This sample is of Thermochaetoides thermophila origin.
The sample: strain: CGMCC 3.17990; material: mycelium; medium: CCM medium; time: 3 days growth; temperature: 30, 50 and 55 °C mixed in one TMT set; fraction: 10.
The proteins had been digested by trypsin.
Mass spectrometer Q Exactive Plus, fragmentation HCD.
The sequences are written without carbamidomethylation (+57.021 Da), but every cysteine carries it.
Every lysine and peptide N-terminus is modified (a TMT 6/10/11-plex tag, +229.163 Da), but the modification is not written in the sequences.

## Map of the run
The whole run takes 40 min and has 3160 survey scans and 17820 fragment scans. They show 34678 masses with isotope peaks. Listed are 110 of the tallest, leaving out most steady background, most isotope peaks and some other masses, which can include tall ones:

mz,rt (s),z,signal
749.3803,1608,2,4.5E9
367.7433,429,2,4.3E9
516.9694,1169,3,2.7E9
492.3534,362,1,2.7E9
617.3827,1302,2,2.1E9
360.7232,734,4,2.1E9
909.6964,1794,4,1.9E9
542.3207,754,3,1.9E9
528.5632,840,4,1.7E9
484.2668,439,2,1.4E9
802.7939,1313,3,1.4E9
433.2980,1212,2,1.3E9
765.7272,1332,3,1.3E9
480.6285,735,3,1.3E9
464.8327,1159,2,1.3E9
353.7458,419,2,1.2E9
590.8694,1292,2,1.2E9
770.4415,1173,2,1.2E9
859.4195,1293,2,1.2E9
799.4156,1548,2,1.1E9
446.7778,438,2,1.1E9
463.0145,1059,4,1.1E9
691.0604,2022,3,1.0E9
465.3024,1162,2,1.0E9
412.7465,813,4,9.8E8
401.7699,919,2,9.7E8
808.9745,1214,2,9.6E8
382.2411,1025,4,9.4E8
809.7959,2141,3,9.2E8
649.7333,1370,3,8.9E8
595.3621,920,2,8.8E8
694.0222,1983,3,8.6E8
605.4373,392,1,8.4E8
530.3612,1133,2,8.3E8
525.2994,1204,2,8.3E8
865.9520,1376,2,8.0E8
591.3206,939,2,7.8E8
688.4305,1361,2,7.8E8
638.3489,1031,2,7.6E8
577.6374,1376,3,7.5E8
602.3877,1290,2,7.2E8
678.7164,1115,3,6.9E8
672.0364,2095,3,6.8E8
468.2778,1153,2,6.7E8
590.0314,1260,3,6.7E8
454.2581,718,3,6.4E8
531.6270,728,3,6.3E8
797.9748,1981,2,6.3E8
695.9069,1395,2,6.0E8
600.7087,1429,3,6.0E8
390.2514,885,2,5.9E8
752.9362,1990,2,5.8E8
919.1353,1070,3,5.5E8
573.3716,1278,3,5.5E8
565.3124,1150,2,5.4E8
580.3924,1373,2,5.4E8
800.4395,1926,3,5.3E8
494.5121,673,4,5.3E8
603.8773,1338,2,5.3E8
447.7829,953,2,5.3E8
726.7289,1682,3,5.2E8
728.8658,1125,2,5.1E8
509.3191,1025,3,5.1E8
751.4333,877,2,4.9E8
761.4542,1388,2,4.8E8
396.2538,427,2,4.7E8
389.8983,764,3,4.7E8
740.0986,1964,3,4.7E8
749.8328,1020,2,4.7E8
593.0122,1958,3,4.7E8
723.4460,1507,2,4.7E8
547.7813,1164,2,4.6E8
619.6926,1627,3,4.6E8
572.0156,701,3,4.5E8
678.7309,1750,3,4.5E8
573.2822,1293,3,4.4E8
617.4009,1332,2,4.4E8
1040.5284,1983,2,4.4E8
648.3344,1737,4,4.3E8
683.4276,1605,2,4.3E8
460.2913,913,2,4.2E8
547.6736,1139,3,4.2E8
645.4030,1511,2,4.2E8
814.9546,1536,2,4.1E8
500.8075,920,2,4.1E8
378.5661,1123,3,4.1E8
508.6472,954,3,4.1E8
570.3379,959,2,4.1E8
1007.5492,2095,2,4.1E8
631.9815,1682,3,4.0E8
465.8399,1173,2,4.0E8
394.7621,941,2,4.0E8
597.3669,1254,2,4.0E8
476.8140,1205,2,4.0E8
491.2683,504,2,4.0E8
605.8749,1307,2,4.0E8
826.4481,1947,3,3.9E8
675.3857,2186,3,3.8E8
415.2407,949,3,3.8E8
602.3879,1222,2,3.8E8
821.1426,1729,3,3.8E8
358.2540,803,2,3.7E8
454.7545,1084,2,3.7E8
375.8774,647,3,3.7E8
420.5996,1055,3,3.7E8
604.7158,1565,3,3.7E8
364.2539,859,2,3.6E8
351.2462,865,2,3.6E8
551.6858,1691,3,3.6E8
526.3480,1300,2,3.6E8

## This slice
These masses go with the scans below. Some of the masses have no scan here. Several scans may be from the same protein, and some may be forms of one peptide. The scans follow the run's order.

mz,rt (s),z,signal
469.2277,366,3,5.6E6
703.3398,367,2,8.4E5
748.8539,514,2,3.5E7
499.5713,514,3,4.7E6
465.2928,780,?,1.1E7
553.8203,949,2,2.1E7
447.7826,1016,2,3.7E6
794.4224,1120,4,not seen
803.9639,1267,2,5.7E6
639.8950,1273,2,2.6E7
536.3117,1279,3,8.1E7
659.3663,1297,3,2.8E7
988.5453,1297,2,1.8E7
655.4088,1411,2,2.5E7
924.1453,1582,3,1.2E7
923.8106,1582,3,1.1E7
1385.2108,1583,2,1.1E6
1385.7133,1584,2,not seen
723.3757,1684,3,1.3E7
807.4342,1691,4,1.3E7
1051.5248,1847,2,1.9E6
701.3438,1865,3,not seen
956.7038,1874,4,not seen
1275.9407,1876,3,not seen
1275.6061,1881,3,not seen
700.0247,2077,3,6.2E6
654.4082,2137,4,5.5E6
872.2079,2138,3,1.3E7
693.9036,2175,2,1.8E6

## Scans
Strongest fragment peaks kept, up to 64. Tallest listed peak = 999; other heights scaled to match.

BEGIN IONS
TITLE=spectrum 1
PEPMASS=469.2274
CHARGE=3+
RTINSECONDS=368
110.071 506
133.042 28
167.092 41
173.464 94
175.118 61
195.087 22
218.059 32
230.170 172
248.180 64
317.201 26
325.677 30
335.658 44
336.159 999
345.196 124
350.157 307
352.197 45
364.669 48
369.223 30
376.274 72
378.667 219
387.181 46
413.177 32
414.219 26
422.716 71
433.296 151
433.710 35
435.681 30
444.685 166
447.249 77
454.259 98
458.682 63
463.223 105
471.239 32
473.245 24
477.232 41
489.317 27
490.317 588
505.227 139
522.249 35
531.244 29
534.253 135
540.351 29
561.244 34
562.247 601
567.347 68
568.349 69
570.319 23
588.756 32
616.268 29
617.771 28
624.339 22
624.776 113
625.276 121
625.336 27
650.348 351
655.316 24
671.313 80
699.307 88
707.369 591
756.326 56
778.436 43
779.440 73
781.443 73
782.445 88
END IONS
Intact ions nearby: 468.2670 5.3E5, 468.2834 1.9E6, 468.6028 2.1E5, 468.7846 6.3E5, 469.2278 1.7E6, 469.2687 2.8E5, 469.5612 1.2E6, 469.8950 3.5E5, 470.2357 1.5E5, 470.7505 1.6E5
Proposed peptides:
1) DCGHGCGGK | secure, 99%
Peak identities: 110.071 = H immonium | 133.042 = C(cam) immonium | 167.092 = internal-GH-CO | 195.087 = internal-GH | 218.059 = internal-CG | 230.170 = cleaved tag | 317.201 = a1 | 325.677 = y4^2 | 345.196 = b1 | 350.157 = b4^2 | 376.274 = y1 | 378.667 = b5^2 | 422.716 = y6^2 | 433.296 = y2 | 458.682 = b6^2 | 463.223 = p-H2O^3 | 477.232 = a2 | 490.317 = y3 | 505.227 = b2 | 531.244 = y8^2 | 534.253 = a3 | 562.247 = b3 | 650.348 = y4 | 671.313 = a4 | 699.307 = b4 | 707.369 = y5 | 756.326 = b5

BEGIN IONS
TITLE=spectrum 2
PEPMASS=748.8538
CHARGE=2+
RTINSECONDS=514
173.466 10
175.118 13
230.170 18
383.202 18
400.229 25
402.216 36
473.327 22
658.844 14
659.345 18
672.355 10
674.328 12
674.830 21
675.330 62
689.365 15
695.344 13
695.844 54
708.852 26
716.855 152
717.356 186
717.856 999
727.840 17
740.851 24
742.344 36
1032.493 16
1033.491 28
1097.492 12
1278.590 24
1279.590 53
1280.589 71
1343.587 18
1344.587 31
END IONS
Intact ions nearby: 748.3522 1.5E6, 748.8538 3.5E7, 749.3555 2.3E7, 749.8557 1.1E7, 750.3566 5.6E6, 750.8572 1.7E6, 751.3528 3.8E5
Proposed peptides:
1) GDTSVCM(+15.99)TPAGR | probable, 90%
Peak identities: 175.118 = y1 | 230.170 = cleaved tag | 383.202 = y4-NH3 | 400.229 = y4 | 402.216 = b2 | 689.365 = b5 | 716.855 = p-CH4SO^2 | 717.356 = p-CH4SO^2 iso1

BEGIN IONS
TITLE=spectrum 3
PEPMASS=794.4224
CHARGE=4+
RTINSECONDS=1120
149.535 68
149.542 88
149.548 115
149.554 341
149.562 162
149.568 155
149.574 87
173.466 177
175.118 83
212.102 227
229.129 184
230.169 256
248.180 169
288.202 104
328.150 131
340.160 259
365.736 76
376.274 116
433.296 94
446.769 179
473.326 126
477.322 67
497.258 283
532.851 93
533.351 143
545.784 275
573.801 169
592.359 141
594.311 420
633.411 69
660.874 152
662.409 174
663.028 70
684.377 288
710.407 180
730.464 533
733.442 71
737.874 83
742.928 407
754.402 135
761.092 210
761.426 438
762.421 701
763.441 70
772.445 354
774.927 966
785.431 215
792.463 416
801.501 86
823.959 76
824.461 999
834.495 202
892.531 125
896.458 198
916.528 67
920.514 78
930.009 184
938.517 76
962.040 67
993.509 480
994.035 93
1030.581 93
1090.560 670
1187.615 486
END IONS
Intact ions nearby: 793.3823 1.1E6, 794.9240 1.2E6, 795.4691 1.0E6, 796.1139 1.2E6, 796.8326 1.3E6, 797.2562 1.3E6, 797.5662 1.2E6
Proposed peptides:
1) M(+15.99)SAKPPFSVEVPNQPPPPDGHTTIR at M+1 | probable, 85%
Peak identities: 175.118 = y1 | 212.102 = internal-PN | 230.169 = cleaved tag | 288.202 = y2 | 340.160 = internal-PNQ | 446.769 = b4^2 | 497.258 = y9^2 | 545.784 = y10^2 | 594.311 = y11^2 | 660.874 = b8^2 | 684.377 = y6 | 710.407 = b9^2 | 774.927 = b10^2 | 824.461 = b11^2 | 892.531 = b4 | 896.458 = y8 | 930.009 = b13^2 | 993.509 = y9 | 994.035 = b14^2 | 1090.560 = y10 | 1187.615 = y11

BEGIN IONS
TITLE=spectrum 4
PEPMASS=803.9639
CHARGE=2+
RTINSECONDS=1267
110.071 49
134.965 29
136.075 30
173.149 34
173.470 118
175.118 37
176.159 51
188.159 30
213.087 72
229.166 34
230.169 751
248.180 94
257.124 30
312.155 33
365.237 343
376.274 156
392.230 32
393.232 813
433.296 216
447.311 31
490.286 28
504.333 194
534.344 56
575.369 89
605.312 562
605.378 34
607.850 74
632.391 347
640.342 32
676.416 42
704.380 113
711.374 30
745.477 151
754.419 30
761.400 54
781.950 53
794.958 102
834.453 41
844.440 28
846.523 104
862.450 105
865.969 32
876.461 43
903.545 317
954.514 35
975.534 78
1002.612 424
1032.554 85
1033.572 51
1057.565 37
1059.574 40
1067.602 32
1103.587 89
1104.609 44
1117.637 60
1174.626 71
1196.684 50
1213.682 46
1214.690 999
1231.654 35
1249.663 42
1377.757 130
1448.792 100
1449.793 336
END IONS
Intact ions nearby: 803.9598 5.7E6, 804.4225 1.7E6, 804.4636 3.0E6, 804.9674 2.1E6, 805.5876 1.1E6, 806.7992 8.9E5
Proposed peptides:
1) YPDVGTLGAAGK | secure, 99%
Peak identities: 136.075 = Y immonium | 213.087 = internal-PD | 230.169 = cleaved tag | 257.124 = internal-GAAG | 312.155 = internal-PDV | 365.237 = a1 | 376.274 = y1 | 393.232 = b1 | 433.296 = y2 | 490.286 = b2 | 504.333 = y3 | 575.369 = y4 | 605.312 = b3 | 607.850 = y11^2 | 632.391 = y5 | 704.380 = b4 | 745.477 = y6 | 761.400 = b5 | 794.958 = p-H2O^2 | 834.453 = a6 | 844.440 = b6-H2O | 846.523 = y7 | 862.450 = b6 | 903.545 = y8 | 975.534 = b7 | 1002.612 = y9 | 1032.554 = b8 | 1103.587 = b9 | 1117.637 = y10 | 1174.626 = b10 | 1196.684 = y11-H2O | 1214.690 = y11 | 1231.654 = b11

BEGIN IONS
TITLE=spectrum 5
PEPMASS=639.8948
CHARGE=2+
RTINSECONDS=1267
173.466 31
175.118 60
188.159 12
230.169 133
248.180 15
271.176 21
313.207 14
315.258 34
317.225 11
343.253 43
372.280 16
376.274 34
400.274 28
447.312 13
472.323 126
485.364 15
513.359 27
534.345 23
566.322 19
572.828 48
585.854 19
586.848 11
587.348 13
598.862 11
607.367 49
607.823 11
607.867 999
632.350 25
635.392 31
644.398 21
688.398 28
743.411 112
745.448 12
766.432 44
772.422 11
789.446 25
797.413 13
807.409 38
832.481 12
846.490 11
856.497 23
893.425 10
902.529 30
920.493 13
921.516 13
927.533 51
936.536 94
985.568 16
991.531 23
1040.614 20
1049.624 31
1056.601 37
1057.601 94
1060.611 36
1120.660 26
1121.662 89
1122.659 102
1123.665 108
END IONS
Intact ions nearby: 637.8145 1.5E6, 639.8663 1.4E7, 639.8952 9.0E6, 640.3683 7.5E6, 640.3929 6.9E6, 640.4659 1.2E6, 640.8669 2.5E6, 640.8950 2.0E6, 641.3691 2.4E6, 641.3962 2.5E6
Proposed peptides:
1) IGIMTSAK | probable, 90%
Peak identities: 230.169 = cleaved tag | 315.258 = a1 | 343.253 = b1 | 372.280 = a2 | 376.274 = y1 | 400.274 = b2 | 447.312 = y2 | 485.364 = a3 | 513.359 = b3 | 534.345 = y3 | 635.392 = y4 | 644.398 = b4 | 745.448 = b5 | 766.432 = y5 | 832.481 = b6 | 936.536 = y7
Likely also present: M(+15.99)LTTDLALR/2 at m/z 639.87, with 175.118 = y1 | 472.323 = y4 | 587.348 = y5 | 688.398 = y6 | 789.446 = y7 | 807.409 = b5 | 902.529 = y8 | 920.493 = b6 | 991.531 = b7

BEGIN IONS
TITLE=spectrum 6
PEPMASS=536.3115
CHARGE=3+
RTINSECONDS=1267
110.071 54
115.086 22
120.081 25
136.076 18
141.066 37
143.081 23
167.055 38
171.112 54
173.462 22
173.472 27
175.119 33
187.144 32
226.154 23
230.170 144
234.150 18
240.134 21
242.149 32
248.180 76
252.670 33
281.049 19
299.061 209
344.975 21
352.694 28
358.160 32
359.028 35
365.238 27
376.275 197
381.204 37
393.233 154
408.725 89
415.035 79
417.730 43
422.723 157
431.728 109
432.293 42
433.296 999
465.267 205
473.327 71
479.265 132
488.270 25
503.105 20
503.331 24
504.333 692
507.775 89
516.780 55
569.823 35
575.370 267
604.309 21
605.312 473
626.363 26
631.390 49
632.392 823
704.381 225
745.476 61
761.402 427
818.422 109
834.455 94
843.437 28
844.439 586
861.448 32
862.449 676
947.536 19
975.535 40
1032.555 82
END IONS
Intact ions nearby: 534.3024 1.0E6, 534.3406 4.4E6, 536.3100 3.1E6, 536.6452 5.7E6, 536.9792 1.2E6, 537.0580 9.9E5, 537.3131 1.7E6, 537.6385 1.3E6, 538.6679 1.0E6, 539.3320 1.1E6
The same neutral mass as scan 4, at another charge and at about the same time. Shared peaks include that scan's b7, b8, y1, y2, y3, y4, y5 and y6.
Proposed peptides:
1) YPDVGTLGAAGK | secure, 99%
Peak identities: 115.086 = internal-AA-CO | 136.076 = Y immonium | 143.081 = internal-AA | 171.112 = internal-LG | 230.170 = cleaved tag | 242.149 = internal-LGA | 252.670 = y3^2 | 365.238 = a1 | 376.275 = y1 | 393.233 = b1 | 433.296 = y2 | 504.333 = y3 | 575.370 = y4 | 605.312 = b3 | 632.392 = y5 | 704.381 = b4 | 745.476 = y6 | 761.402 = b5 | 834.455 = a6 | 844.439 = b6-H2O | 862.449 = b6 | 947.536 = a7 | 975.535 = b7 | 1032.555 = b8

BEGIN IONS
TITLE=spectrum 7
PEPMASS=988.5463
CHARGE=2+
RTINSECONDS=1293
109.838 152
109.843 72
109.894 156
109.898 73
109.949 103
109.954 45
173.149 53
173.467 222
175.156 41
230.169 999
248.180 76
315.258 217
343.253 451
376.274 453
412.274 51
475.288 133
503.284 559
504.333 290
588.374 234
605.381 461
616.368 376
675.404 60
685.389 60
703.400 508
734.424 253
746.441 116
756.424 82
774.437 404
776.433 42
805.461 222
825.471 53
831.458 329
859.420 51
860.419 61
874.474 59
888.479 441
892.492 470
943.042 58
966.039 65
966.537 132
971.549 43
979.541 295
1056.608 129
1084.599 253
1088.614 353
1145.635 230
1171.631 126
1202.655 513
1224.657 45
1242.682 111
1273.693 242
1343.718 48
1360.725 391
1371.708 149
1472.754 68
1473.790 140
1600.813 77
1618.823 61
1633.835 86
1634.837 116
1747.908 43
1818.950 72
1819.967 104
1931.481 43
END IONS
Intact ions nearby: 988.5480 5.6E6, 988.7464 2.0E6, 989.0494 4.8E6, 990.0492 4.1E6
Proposed peptides:
1) LCLSAGGPVSAETQK | secure, 99%
Peak identities: 230.169 = cleaved tag | 315.258 = a1 | 343.253 = b1 | 376.274 = y1 | 475.288 = a2 | 503.284 = b2 | 504.333 = y2 | 588.374 = a3 | 605.381 = y3 | 616.368 = b3 | 675.404 = a4 | 685.389 = b4-H2O | 703.400 = b4 | 734.424 = y4 | 746.441 = a5 | 756.424 = b5-H2O | 774.437 = b5 | 805.461 = y5 | 831.458 = b6 | 874.474 = y6-H2O | 888.479 = b7 | 892.492 = y6 | 979.541 = p-H2O^2 | 1056.608 = a9 | 1084.599 = b9 | 1088.614 = y8 | 1145.635 = y9 | 1171.631 = b10 | 1202.655 = y10 | 1224.657 = b11-H2O | 1273.693 = y11 | 1343.718 = a12 | 1360.725 = y12 | 1371.708 = b12 | 1472.754 = b13 | 1600.813 = b14 | 1633.835 = y14 | 1634.837 = y14 iso1

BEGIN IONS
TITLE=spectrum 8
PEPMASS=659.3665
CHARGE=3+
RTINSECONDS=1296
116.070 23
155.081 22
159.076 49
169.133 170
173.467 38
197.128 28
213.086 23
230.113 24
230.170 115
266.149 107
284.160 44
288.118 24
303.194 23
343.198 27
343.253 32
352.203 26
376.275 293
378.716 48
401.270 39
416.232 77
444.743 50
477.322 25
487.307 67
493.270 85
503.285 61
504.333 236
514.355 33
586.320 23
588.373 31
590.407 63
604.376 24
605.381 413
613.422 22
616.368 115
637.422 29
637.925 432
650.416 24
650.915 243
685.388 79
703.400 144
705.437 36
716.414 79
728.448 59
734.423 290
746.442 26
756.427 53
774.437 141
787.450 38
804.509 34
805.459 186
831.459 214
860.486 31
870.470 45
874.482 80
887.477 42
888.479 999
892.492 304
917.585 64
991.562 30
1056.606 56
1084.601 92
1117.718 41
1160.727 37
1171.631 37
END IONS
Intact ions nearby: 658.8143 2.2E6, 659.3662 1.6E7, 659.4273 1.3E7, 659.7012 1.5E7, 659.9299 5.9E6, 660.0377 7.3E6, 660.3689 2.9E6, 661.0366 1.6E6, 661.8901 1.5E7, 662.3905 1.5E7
The same neutral mass as scan 7, at another charge and at about the same time. The peaks in common include scan 7's b9, b10, y1, y2, y3, y4, y5 and y6.
Proposed peptides:
1) LCLSAGGPVSAETQK | secure, 99%
Peak identities: 155.081 = internal-GP | 159.076 = internal-SA | 169.133 = internal-PV-CO | 197.128 = internal-PV | 230.113 = internal-TQ | 230.170 = cleaved tag | 266.149 = internal-PVS-H2O | 284.160 = internal-PVS | 288.118 = internal-SAE | 303.194 = y3^2 | 343.253 = b1 | 376.275 = y1 | 487.307 = y2-NH3 | 503.285 = b2 | 504.333 = y2 | 588.373 = a3 | 605.381 = y3 | 616.368 = b3 | 685.388 = b4-H2O | 703.400 = b4 | 716.414 = y4-H2O | 734.423 = y4 | 746.442 = a5 | 756.427 = b5-H2O | 774.437 = b5 | 787.450 = y5-H2O | 805.459 = y5 | 831.459 = b6 | 860.486 = a7 | 870.470 = b7-H2O | 874.482 = y6-H2O | 888.479 = b7 | 892.492 = y6 | 991.562 = y7 | 1056.606 = a9 | 1084.601 = b9 | 1171.631 = b10

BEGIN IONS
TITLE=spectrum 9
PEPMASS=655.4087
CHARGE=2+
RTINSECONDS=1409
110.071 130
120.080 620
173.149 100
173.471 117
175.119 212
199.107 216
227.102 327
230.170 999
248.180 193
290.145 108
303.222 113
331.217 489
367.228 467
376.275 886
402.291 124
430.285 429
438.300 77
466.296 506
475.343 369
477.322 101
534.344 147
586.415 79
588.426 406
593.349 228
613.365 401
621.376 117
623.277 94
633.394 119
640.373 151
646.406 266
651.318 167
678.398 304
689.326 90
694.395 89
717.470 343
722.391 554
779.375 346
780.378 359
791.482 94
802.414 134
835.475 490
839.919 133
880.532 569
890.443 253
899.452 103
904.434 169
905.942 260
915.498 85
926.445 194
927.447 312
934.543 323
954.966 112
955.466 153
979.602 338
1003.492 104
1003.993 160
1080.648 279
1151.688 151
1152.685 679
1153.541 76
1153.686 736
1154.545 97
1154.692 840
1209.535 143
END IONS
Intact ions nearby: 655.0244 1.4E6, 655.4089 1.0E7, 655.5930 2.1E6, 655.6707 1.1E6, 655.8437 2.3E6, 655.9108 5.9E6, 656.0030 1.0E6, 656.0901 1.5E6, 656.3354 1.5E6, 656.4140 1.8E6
Proposed peptides:
1) TVYELVK | secure, 99%
Peak identities: 230.170 = cleaved tag | 303.222 = a1 | 331.217 = b1 | 376.275 = y1 | 402.291 = a2 | 430.285 = b2 | 475.343 = y2 | 588.426 = y3 | 593.349 = b3 | 646.406 = p-H2O^2 | 694.395 = a4 | 717.470 = y4 | 722.391 = b4 | 835.475 = b5 | 880.532 = y5 | 934.543 = b6 | 979.602 = y6

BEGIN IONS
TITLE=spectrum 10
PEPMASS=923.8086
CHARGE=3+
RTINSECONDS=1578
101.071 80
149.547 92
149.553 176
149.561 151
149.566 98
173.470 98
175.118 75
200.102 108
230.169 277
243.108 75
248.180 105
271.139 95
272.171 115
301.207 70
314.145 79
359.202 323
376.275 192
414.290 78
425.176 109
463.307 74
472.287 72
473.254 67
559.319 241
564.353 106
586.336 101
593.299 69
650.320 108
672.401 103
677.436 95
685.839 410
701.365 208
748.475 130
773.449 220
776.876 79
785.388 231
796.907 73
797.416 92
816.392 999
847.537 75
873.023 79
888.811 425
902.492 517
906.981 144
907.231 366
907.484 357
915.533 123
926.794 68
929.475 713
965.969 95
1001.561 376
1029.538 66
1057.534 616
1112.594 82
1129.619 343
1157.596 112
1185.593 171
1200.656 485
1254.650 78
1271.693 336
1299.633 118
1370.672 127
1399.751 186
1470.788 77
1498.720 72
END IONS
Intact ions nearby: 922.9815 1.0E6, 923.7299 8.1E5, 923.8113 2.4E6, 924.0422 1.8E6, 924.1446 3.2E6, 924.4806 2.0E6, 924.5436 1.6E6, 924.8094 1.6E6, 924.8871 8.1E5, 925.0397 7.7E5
Proposed peptides:
1) DQLDDIQQNAQAAQVETLSISPR | secure, 99%
Peak identities: 101.071 = Q immonium | 175.118 = y1 | 200.102 = internal-AQ | 230.169 = cleaved tag | 243.108 = internal-QN | 271.139 = internal-AQA | 272.171 = y2 | 314.145 = internal-QNA | 359.202 = y3 | 472.287 = y4 | 473.254 = b2 | 559.319 = y5 | 586.336 = b3 | 672.401 = y6 | 701.365 = b4 | 773.449 = y7 | 816.392 = b5 | 902.492 = y8 | 929.475 = b6 | 1001.561 = y9 | 1029.538 = a7 | 1057.534 = b7 | 1112.594 = y10-NH3 | 1129.619 = y10 | 1157.596 = a8 | 1185.593 = b8 | 1200.656 = y11 | 1271.693 = y12 | 1299.633 = b9 | 1370.672 = b10 | 1399.751 = y13 | 1470.788 = y14 | 1498.720 = b11

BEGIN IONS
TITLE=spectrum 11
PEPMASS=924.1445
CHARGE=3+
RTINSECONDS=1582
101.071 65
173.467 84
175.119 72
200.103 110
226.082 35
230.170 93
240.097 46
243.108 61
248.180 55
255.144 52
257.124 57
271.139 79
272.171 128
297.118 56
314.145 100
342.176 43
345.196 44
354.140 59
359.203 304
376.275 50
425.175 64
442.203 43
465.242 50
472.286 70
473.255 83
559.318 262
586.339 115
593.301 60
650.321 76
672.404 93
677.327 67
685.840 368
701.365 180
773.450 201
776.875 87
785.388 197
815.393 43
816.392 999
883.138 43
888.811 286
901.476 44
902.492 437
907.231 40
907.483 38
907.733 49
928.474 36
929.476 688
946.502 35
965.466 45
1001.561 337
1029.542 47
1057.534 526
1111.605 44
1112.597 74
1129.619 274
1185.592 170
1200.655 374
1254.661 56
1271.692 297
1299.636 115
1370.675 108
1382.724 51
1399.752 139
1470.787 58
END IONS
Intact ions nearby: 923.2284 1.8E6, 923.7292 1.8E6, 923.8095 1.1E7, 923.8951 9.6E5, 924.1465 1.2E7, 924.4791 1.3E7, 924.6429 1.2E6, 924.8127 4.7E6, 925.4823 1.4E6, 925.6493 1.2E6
Proposed peptides:
1) DQLDDIQQNAQAAQVETLSISPR at M+1 | secure, 99%
Peak identities: 101.071 = Q immonium | 175.119 = y1 | 200.103 = internal-AQ | 230.170 = cleaved tag | 243.108 = internal-QN | 255.144 = y2-NH3 | 257.124 = internal-QQ | 271.139 = internal-AQA | 272.171 = y2 | 314.145 = internal-QNA | 342.176 = y3-NH3 | 345.196 = b1 | 359.203 = y3 | 442.203 = internal-QQNA | 472.286 = y4 | 473.255 = b2 | 559.318 = y5 | 586.339 = b3 | 672.404 = y6 | 701.365 = b4 | 773.450 = y7 | 816.392 = b5 | 901.476 = a6 | 902.492 = y8 | 929.476 = b6 | 1001.561 = y9 | 1029.542 = a7 | 1057.534 = b7 | 1111.605 = y10-H2O | 1112.597 = y10-NH3 | 1129.619 = y10 | 1185.592 = b8 | 1200.655 = y11 | 1254.661 = y12-NH3 | 1271.692 = y12 | 1299.636 = b9 | 1370.675 = b10 | 1382.724 = y13-NH3 | 1399.752 = y13 | 1470.787 = y14

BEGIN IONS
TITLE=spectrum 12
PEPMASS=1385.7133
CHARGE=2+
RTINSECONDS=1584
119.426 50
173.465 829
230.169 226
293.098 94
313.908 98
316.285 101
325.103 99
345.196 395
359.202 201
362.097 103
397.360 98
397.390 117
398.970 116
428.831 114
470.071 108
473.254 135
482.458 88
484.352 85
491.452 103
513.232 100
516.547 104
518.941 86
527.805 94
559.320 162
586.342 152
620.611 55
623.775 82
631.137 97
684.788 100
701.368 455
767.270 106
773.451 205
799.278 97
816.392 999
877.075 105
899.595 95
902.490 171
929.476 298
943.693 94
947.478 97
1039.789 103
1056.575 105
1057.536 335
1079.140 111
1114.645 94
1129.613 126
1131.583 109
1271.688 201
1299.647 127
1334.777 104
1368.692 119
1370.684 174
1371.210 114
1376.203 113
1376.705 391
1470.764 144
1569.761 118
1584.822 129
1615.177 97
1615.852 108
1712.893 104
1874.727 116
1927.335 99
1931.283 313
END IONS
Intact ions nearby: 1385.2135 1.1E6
Proposed peptides:
1) DQLDDIQQNAQAAQVETLSISPR at M+1 | secure, 99%
Peak identities: 230.169 = cleaved tag | 345.196 = b1 | 359.202 = y3 | 473.254 = b2 | 559.320 = y5 | 586.342 = b3 | 701.368 = b4 | 773.451 = y7 | 816.392 = b5 | 902.490 = y8 | 929.476 = b6 | 1057.536 = b7 | 1129.613 = y10 | 1271.688 = y12 | 1299.647 = b9 | 1370.684 = b10 | 1376.203 = p-H2O^2 | 1376.705 = p-NH3^2 | 1470.764 = y14 | 1569.761 = b12 | 1584.822 = y15 | 1712.893 = y16

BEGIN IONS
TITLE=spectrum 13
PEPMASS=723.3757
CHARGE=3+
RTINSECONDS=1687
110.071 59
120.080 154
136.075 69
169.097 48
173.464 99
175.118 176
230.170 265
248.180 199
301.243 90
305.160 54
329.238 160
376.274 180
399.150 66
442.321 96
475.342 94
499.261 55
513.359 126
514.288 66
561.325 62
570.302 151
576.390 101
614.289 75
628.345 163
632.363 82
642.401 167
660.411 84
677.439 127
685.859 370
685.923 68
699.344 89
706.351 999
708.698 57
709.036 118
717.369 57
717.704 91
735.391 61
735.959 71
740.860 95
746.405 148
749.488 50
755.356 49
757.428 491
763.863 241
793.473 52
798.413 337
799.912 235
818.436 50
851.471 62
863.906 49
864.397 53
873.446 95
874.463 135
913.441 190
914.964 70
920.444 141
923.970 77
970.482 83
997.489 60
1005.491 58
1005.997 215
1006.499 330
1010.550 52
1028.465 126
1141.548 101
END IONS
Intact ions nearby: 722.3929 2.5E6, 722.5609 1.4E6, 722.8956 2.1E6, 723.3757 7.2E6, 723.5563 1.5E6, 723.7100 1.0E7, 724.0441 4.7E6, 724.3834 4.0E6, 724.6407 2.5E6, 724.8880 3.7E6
Proposed peptides:
1) VLAEN(+0.98)GGRLDDVEFTFR | secure, 99%
Peak identities: 120.080 = F immonium | 175.118 = y1 | 230.170 = cleaved tag | 301.243 = a1 | 305.160 = y2-NH3 | 329.238 = b1 | 442.321 = b2 | 513.359 = b3 | 514.288 = b8^2 | 570.302 = y4 | 628.345 = b10^2 | 642.401 = b4 | 685.859 = b11^2 | 699.344 = y5 | 706.351 = y12^2 | 717.369 = p-H2O^3 | 717.704 = p-NH3^3 | 735.391 = b12^2 | 755.356 = y13-NH3^2 | 757.428 = b5 | 763.863 = y13^2 | 798.413 = y6 | 799.912 = b13^2 | 863.906 = y15^2 | 873.446 = b14^2 | 913.441 = y7 | 914.964 = b15-H2O^2 | 920.444 = y16^2 | 923.970 = b15^2 | 1010.550 = b8-NH3 | 1028.465 = y8 | 1141.548 = y9

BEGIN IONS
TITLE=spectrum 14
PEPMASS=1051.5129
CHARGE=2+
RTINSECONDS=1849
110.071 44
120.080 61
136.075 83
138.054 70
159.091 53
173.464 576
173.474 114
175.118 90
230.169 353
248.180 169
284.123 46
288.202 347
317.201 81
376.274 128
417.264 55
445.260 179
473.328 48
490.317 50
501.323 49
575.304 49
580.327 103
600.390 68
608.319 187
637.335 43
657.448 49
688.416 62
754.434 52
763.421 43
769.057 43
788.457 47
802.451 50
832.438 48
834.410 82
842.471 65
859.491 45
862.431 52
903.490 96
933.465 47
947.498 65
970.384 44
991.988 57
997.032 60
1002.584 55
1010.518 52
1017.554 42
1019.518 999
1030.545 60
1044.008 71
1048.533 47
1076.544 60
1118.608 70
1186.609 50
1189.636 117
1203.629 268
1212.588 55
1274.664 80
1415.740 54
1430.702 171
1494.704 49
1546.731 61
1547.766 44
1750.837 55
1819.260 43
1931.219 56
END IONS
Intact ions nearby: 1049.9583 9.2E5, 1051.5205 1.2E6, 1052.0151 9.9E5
Proposed peptides:
1) SQYPEIEIM(+15.99)SFEDLR | secure, 99%
Peak identities: 120.080 = F immonium | 136.075 = Y immonium | 175.118 = y1 | 230.169 = cleaved tag | 288.202 = y2 | 317.201 = b1 | 417.264 = a2 | 445.260 = b2 | 580.327 = a3 | 608.319 = b3 | 834.410 = b5 | 947.498 = b6 | 1019.518 = p-CH4SO^2 | 1076.544 = b7 | 1189.636 = b8 | 1430.702 = y12-CH4SO | 1494.704 = y12 | 1750.837 = b13-CH4SO

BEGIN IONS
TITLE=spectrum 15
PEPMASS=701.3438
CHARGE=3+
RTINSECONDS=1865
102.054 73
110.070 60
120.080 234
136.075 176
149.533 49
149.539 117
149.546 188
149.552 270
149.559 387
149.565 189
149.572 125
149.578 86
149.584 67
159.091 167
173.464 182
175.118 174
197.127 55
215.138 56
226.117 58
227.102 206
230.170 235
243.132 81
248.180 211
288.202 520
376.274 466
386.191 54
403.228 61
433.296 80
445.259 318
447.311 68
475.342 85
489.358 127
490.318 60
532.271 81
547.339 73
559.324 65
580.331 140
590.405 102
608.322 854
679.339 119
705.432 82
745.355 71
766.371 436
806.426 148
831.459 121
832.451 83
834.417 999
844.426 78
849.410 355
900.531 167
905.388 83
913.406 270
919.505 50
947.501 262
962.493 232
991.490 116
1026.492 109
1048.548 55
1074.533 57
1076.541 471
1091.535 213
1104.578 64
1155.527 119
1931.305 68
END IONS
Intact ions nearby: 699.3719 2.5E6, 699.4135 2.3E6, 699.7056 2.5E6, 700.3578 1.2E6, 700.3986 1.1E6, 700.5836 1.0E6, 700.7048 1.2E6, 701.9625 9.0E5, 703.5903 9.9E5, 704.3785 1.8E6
Same neutral mass as scan 14, in a different charge state and at about the same time. The peaks in common include scan 14's b2, b3, b5, b6, b7, y1 and y2.
Proposed peptides:
1) SQYPEIEIM(+15.99)SFEDLR | secure, 99%
Peak identities: 102.054 = E immonium | 120.080 = F immonium | 136.075 = Y immonium | 175.118 = y1 | 215.138 = internal-EI-CO | 227.102 = internal-PE | 230.170 = cleaved tag | 243.132 = internal-EI | 288.202 = y2 | 403.228 = y3 | 445.259 = b2 | 532.271 = y4 | 580.331 = a3 | 608.322 = b3 | 679.339 = y5 | 766.371 = y6 | 806.426 = a5 | 834.417 = b5 | 849.410 = y7-CH4SO | 913.406 = y7 | 919.505 = a6 | 947.501 = b6 | 962.493 = y8-CH4SO | 1026.492 = y8 | 1048.548 = a7 | 1076.541 = b7 | 1091.535 = y9-CH4SO | 1155.527 = y9

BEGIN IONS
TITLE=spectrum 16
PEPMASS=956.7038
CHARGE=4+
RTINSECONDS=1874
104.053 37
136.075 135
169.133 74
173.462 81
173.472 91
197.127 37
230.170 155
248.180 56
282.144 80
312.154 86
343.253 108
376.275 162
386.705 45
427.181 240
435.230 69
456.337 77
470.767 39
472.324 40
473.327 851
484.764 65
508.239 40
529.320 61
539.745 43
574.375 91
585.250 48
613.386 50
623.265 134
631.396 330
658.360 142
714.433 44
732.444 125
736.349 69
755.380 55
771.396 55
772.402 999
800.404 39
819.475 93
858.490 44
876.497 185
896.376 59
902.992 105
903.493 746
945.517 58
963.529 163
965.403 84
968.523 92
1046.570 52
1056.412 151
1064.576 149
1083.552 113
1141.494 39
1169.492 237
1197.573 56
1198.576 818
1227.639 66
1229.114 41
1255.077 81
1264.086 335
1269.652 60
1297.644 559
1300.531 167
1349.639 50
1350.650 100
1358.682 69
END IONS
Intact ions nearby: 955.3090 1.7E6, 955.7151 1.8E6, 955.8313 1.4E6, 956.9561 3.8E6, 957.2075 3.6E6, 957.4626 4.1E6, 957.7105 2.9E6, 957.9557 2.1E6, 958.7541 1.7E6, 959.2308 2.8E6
Proposed peptides:
1) LGEENPVDDVPPSPEDLCCIMYTSGSTGTPK | secure, 99%
Peak identities: 104.053 = M immonium | 136.075 = Y immonium | 169.133 = internal-PV-CO | 197.127 = internal-PV | 230.170 = cleaved tag | 282.144 = internal-PPS | 312.154 = internal-PVD | 343.253 = b1 | 376.275 = y1 | 427.181 = internal-PVDD | 473.327 = y2 | 508.239 = internal-PPSPE | 529.320 = b3 | 574.375 = y3 | 613.386 = y4-H2O | 623.265 = internal-PPSPED | 631.396 = y4 | 658.360 = b4 | 714.433 = y5-H2O | 732.444 = y5 | 755.380 = b5-NH3 | 772.402 = b5 | 819.475 = y6 | 858.490 = y7-H2O | 876.497 = y7 | 945.517 = y8-H2O | 963.529 = y8 | 968.523 = b7 | 1046.570 = y9-H2O | 1064.576 = y9 | 1083.552 = b8 | 1198.576 = b9 | 1227.639 = y10 | 1255.077 = y21-H2O^2 | 1264.086 = y21^2 | 1269.652 = a10 | 1297.644 = b10 | 1358.682 = y11

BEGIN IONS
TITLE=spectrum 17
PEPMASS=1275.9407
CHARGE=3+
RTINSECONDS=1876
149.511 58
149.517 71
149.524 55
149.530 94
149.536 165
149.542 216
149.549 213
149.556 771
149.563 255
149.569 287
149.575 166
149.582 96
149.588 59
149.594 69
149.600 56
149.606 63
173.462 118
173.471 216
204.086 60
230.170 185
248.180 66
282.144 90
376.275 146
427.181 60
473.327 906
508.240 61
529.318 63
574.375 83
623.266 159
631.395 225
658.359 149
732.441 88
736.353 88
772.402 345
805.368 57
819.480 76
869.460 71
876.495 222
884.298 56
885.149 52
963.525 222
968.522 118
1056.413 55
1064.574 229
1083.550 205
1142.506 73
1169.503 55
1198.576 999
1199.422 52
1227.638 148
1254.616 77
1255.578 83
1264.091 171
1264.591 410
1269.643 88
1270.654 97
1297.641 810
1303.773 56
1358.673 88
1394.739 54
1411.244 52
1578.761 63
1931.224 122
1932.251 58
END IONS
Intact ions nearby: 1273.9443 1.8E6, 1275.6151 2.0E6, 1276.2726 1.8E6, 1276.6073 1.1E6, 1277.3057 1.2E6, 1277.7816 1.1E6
Proposed peptides:
1) LGEENPVDDVPPSPEDLCCIMYTSGSTGTPK at M+2 | secure, 99%
Peak identities: 230.170 = cleaved tag | 282.144 = internal-PPS | 376.275 = y1 | 427.181 = internal-PVDD | 473.327 = y2 | 508.240 = internal-PPSPE | 529.318 = b3 | 574.375 = y3 | 623.266 = internal-PPSPED | 631.395 = y4 | 658.359 = b4 | 732.441 = y5 | 772.402 = b5 | 819.480 = y6 | 869.460 = b6 | 876.495 = y7 | 963.525 = y8 | 968.522 = b7 | 1064.574 = y9 | 1083.550 = b8 | 1198.576 = b9 | 1227.638 = y10 | 1255.578 = y21-NH3^2 | 1264.091 = y21^2 | 1264.591 = y21^2 iso1 | 1269.643 = a10 | 1270.654 = a10 iso1 | 1297.641 = b10 | 1358.673 = y11

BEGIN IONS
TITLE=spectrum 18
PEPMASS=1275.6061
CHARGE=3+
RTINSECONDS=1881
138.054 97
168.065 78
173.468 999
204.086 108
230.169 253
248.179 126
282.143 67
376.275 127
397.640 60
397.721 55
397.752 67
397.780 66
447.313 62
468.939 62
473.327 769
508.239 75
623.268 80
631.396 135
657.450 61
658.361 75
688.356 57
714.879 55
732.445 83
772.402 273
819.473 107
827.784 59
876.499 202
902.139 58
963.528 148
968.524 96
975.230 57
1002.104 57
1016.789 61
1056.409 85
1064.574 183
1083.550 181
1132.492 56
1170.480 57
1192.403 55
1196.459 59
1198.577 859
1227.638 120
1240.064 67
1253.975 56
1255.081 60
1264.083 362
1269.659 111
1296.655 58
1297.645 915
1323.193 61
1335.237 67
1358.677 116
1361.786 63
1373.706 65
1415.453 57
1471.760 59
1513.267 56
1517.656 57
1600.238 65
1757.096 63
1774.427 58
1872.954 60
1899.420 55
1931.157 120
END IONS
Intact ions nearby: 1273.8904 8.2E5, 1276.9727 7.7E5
Proposed peptides:
1) LGEENPVDDVPPSPEDLCCIMYTSGSTGTPK at M+1 | secure, 99%
Peak identities: 230.169 = cleaved tag | 282.143 = internal-PPS | 376.275 = y1 | 473.327 = y2 | 508.239 = internal-PPSPE | 623.268 = internal-PPSPED | 631.396 = y4 | 658.361 = b4 | 732.445 = y5 | 772.402 = b5 | 819.473 = y6 | 876.499 = y7 | 963.528 = y8 | 968.524 = b7 | 1064.574 = y9 | 1083.550 = b8 | 1198.577 = b9 | 1227.638 = y10 | 1255.081 = y21-H2O^2 | 1264.083 = y21^2 | 1297.645 = b10 | 1358.677 = y11 | 1471.760 = y12

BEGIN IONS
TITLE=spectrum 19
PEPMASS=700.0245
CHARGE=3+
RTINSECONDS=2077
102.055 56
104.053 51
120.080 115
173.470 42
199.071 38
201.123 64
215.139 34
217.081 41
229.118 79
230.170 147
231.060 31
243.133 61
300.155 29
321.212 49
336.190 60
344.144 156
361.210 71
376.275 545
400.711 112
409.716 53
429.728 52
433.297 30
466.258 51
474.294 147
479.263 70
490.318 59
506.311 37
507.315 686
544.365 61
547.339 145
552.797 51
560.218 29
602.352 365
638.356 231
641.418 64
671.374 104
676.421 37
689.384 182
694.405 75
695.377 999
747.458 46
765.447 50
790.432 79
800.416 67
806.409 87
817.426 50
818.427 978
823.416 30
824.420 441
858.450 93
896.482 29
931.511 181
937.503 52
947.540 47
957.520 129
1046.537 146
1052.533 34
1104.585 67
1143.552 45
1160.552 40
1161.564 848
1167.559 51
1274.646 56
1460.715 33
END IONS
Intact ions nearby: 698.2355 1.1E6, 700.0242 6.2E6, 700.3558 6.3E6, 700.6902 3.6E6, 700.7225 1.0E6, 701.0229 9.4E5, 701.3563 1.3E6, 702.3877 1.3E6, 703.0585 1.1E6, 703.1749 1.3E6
Proposed peptides:
1) MIQSEIDDLEGMMK | secure, 99%
Peak identities: 102.055 = E immonium | 104.053 = M immonium | 199.071 = internal-SE-H2O | 201.123 = internal-ID-CO | 215.139 = internal-EI-CO | 217.081 = internal-SE | 229.118 = internal-ID | 230.170 = cleaved tag | 231.060 = internal-DD | 243.133 = internal-EI | 300.155 = internal-LEG | 344.144 = internal-IDD | 361.210 = b1 | 376.275 = y1 | 474.294 = b2 | 507.315 = y2 | 602.352 = b3 | 638.356 = y3 | 671.374 = b4-H2O | 689.384 = b4 | 695.377 = y4 | 790.432 = a5 | 800.416 = b5-H2O | 806.409 = y5-H2O | 818.427 = b5 | 824.420 = y5 | 931.511 = b6 | 937.503 = y6 | 1046.537 = b7 | 1052.533 = y7 | 1143.552 = b8-H2O | 1161.564 = b8 | 1167.559 = y8 | 1274.646 = b9 | 1460.715 = b11

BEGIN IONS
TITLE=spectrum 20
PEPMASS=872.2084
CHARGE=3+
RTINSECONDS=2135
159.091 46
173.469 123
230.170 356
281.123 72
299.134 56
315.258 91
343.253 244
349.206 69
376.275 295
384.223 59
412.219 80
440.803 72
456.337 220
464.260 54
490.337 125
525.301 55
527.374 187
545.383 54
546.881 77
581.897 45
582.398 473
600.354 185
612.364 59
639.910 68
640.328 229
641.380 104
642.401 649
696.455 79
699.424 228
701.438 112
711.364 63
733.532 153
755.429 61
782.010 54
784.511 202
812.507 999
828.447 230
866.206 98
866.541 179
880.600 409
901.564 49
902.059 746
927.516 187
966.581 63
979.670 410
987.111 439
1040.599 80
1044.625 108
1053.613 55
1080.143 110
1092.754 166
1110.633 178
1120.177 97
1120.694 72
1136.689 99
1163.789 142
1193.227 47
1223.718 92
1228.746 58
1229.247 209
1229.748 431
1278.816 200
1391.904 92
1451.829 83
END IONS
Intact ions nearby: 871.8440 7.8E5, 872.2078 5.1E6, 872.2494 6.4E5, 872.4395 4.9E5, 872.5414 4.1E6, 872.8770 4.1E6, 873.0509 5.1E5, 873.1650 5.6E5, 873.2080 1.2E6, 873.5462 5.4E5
Proposed peptides:
1) LLAN(+0.98)GLPGSGLLDAIVFKK | secure, 99%
Peak identities: 230.170 = cleaved tag | 299.134 = internal-PGSG | 315.258 = a1 | 343.253 = b1 | 376.275 = y1 | 412.219 = internal-PGSGL | 440.803 = y3^2 | 456.337 = b2 | 490.337 = y4^2 | 525.301 = internal-PGSGLL | 527.374 = b3 | 546.881 = y5^2 | 582.398 = y6^2 | 639.910 = y7^2 | 642.401 = b4 | 696.455 = y8^2 | 699.424 = b5 | 733.532 = y2 | 784.511 = a6 | 812.507 = b6 | 866.206 = p-H2O^3 | 866.541 = p-NH3^3 | 880.600 = y3 | 902.059 = y13^2 | 966.581 = b8 | 979.670 = y4 | 987.111 = y15^2 | 1044.625 = y16^2 | 1053.613 = b9 | 1080.143 = y17^2 | 1092.754 = y5 | 1110.633 = b10 | 1120.177 = b18^2 | 1136.689 = y18^2 | 1163.789 = y6 | 1223.718 = b11 | 1278.816 = y7 | 1391.904 = y8 | 1451.829 = b13

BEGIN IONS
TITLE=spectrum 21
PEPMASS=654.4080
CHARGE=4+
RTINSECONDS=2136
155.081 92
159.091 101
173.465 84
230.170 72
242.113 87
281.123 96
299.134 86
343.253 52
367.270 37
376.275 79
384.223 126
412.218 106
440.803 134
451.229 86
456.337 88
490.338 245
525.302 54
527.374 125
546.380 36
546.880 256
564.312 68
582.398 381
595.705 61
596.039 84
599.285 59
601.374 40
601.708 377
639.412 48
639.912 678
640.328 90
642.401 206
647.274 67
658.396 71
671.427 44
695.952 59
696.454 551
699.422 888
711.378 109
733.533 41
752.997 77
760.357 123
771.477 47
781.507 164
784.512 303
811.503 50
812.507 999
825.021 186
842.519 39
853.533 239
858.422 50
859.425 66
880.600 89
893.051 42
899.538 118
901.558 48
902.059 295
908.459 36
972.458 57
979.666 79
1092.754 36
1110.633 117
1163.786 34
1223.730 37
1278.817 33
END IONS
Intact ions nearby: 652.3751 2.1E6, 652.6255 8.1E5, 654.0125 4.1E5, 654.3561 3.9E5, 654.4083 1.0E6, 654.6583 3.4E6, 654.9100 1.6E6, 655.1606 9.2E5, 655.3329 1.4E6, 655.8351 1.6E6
Same neutral mass as scan 20, in a different charge state and at about the same time. Recurring here: scan 20's y5, y5^2, y6, y6^2, y7, y7^2, y8^2 and y13^2.
Proposed peptides:
1) LLAN(+0.98)GLPGSGLLDAIVFKK | secure, 99%
Peak identities: 155.081 = internal-PG | 230.170 = cleaved tag | 242.113 = internal-PGS | 299.134 = internal-PGSG | 343.253 = b1 | 367.270 = y2^2 | 376.275 = y1 | 412.218 = internal-PGSGL | 440.803 = y3^2 | 456.337 = b2 | 490.338 = y4^2 | 525.302 = internal-PGSGLL | 527.374 = b3 | 546.880 = y5^2 | 582.398 = y6^2 | 601.708 = y13^3 | 639.912 = y7^2 | 642.401 = b4 | 671.427 = a5 | 696.454 = y8^2 | 699.422 = b5 | 733.533 = y2 | 752.997 = y9^2 | 781.507 = y10^2 | 784.512 = a6 | 812.507 = b6 | 825.021 = y11^2 | 853.533 = y12^2 | 880.600 = y3 | 893.051 = y13-H2O^2 | 902.059 = y13^2 | 979.666 = y4 | 1092.754 = y5 | 1110.633 = b10 | 1163.786 = y6 | 1278.817 = y7

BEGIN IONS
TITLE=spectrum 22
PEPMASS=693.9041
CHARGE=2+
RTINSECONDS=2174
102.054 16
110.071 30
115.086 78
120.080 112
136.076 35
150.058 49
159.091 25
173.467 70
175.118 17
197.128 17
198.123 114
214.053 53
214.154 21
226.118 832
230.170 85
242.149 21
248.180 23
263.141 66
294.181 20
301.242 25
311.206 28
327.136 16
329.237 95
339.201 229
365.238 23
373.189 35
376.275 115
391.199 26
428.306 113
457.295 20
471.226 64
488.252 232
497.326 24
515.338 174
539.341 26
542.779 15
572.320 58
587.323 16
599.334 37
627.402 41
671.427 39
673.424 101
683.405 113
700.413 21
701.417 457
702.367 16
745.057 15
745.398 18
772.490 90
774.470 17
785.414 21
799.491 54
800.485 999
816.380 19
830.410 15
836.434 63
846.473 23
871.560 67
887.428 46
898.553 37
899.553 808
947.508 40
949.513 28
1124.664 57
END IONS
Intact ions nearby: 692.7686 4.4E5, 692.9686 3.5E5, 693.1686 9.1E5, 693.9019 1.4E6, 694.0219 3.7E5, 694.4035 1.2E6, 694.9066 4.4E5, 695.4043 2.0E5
Proposed peptides:
1) VVSWVVPQIM | secure, 99%
Peak identities: 150.058 = y1 | 159.091 = W immonium | 197.128 = internal-VP | 198.123 = internal-PQ-CO | 214.154 = internal-QI-CO | 226.118 = internal-PQ | 230.170 = cleaved tag | 242.149 = internal-QI | 263.141 = y2 | 301.242 = a1 | 329.237 = b1 | 339.201 = internal-PQI | 373.189 = y3-H2O | 391.199 = y3 | 428.306 = b2 | 471.226 = y4-NH3 | 488.252 = y4 | 497.326 = b3-H2O | 515.338 = b3 | 587.323 = y5 | 673.424 = a4 | 683.405 = b4-H2O | 701.417 = b4 | 772.490 = a5 | 800.485 = b5 | 871.560 = a6 | 899.553 = b6 | 1124.664 = b8

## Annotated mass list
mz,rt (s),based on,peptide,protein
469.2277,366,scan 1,DCGHGCGGK,Uncharacterized protein (G0SF23)
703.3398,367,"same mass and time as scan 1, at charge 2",DCGHGCGGK,Uncharacterized protein (G0SF23)
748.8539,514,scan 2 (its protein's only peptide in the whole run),GDTSVCM(+15.99)TPAGR,Uncharacterized protein (G0S1D2) (rests on one peptide)
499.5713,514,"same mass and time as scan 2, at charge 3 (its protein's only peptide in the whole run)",GDTSVCM(+15.99)TPAGR,Uncharacterized protein (G0S1D2) (rests on one peptide)
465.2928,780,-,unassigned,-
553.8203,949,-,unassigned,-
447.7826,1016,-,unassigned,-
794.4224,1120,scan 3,M(+15.99)SAKPPFSVEVPNQPPPPDGHTTIR at M+1,AMP-dependent synthetase/ligase domain-containing protein (G0S3P9)
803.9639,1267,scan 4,YPDVGTLGAAGK,Fe2OG dioxygenase domain-containing protein (G0SCS9)
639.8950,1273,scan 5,IGIMTSAK,Uncharacterized protein (G0SF23)
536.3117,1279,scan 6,YPDVGTLGAAGK,Fe2OG dioxygenase domain-containing protein (G0SCS9)
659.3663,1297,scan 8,LCLSAGGPVSAETQK,AMP-dependent synthetase/ligase domain-containing protein (G0S3P9)
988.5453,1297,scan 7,LCLSAGGPVSAETQK,AMP-dependent synthetase/ligase domain-containing protein (G0S3P9)
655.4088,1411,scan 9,TVYELVK,AMP-dependent synthetase/ligase domain-containing protein (G0S3P9)
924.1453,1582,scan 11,DQLDDIQQNAQAAQVETLSISPR at M+1,Uncharacterized protein (G0SF23)
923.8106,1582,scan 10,DQLDDIQQNAQAAQVETLSISPR,Uncharacterized protein (G0SF23)
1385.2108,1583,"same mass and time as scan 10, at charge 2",DQLDDIQQNAQAAQVETLSISPR,Uncharacterized protein (G0SF23)
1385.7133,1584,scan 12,DQLDDIQQNAQAAQVETLSISPR at M+1,Uncharacterized protein (G0SF23)
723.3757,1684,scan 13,VLAEN(+0.98)GGRLDDVEFTFR,Fe2OG dioxygenase domain-containing protein (G0SCS9)
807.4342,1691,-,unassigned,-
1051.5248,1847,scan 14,SQYPEIEIM(+15.99)SFEDLR,AMP-dependent synthetase/ligase domain-containing protein (G0S3P9)
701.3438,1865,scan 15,SQYPEIEIM(+15.99)SFEDLR,AMP-dependent synthetase/ligase domain-containing protein (G0S3P9)
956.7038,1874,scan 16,LGEENPVDDVPPSPEDLCCIMYTSGSTGTPK,AMP-dependent synthetase/ligase domain-containing protein (G0S3P9)
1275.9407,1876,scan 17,LGEENPVDDVPPSPEDLCCIMYTSGSTGTPK at M+2,AMP-dependent synthetase/ligase domain-containing protein (G0S3P9)
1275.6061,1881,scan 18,LGEENPVDDVPPSPEDLCCIMYTSGSTGTPK at M+1,AMP-dependent synthetase/ligase domain-containing protein (G0S3P9)
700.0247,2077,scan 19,MIQSEIDDLEGMMK,Uncharacterized protein (G0SF23)
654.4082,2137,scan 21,LLAN(+0.98)GLPGSGLLDAIVFKK,AMP-dependent synthetase/ligase domain-containing protein (G0S3P9)
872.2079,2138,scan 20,LLAN(+0.98)GLPGSGLLDAIVFKK,AMP-dependent synthetase/ligase domain-containing protein (G0S3P9)
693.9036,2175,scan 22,VVSWVVPQIM,Uncharacterized protein (G0SF23)

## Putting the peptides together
- Scans 1, 5, 10, 11, 12, 19 and 22: 5 peptides of Uncharacterized protein (CTHT_0060540, G0SF23, Chaetomium thermophilum). These scans cover residues 181-188, 294-307, 334-356, 482-491 and 574-582 of its 799 residues.
- Scans 3, 7, 8, 9, 14, 15, 16, 17, 18, 20 and 21: 6 peptides of AMP-dependent synthetase/ligase domain-containing protein (CTHT_0030170, G0S3P9, Chaetomium thermophilum). These scans cover residues 11-35, 54-60, 229-243, 245-275, 397-415 and 426-440 of its 694 residues.
- Scans 4, 6 and 13: 2 peptides of Fe2OG dioxygenase domain-containing protein (CTHT_0058300, G0SCS9, Chaetomium thermophilum). These scans cover residues 183-194 and 310-326 of its 390 residues.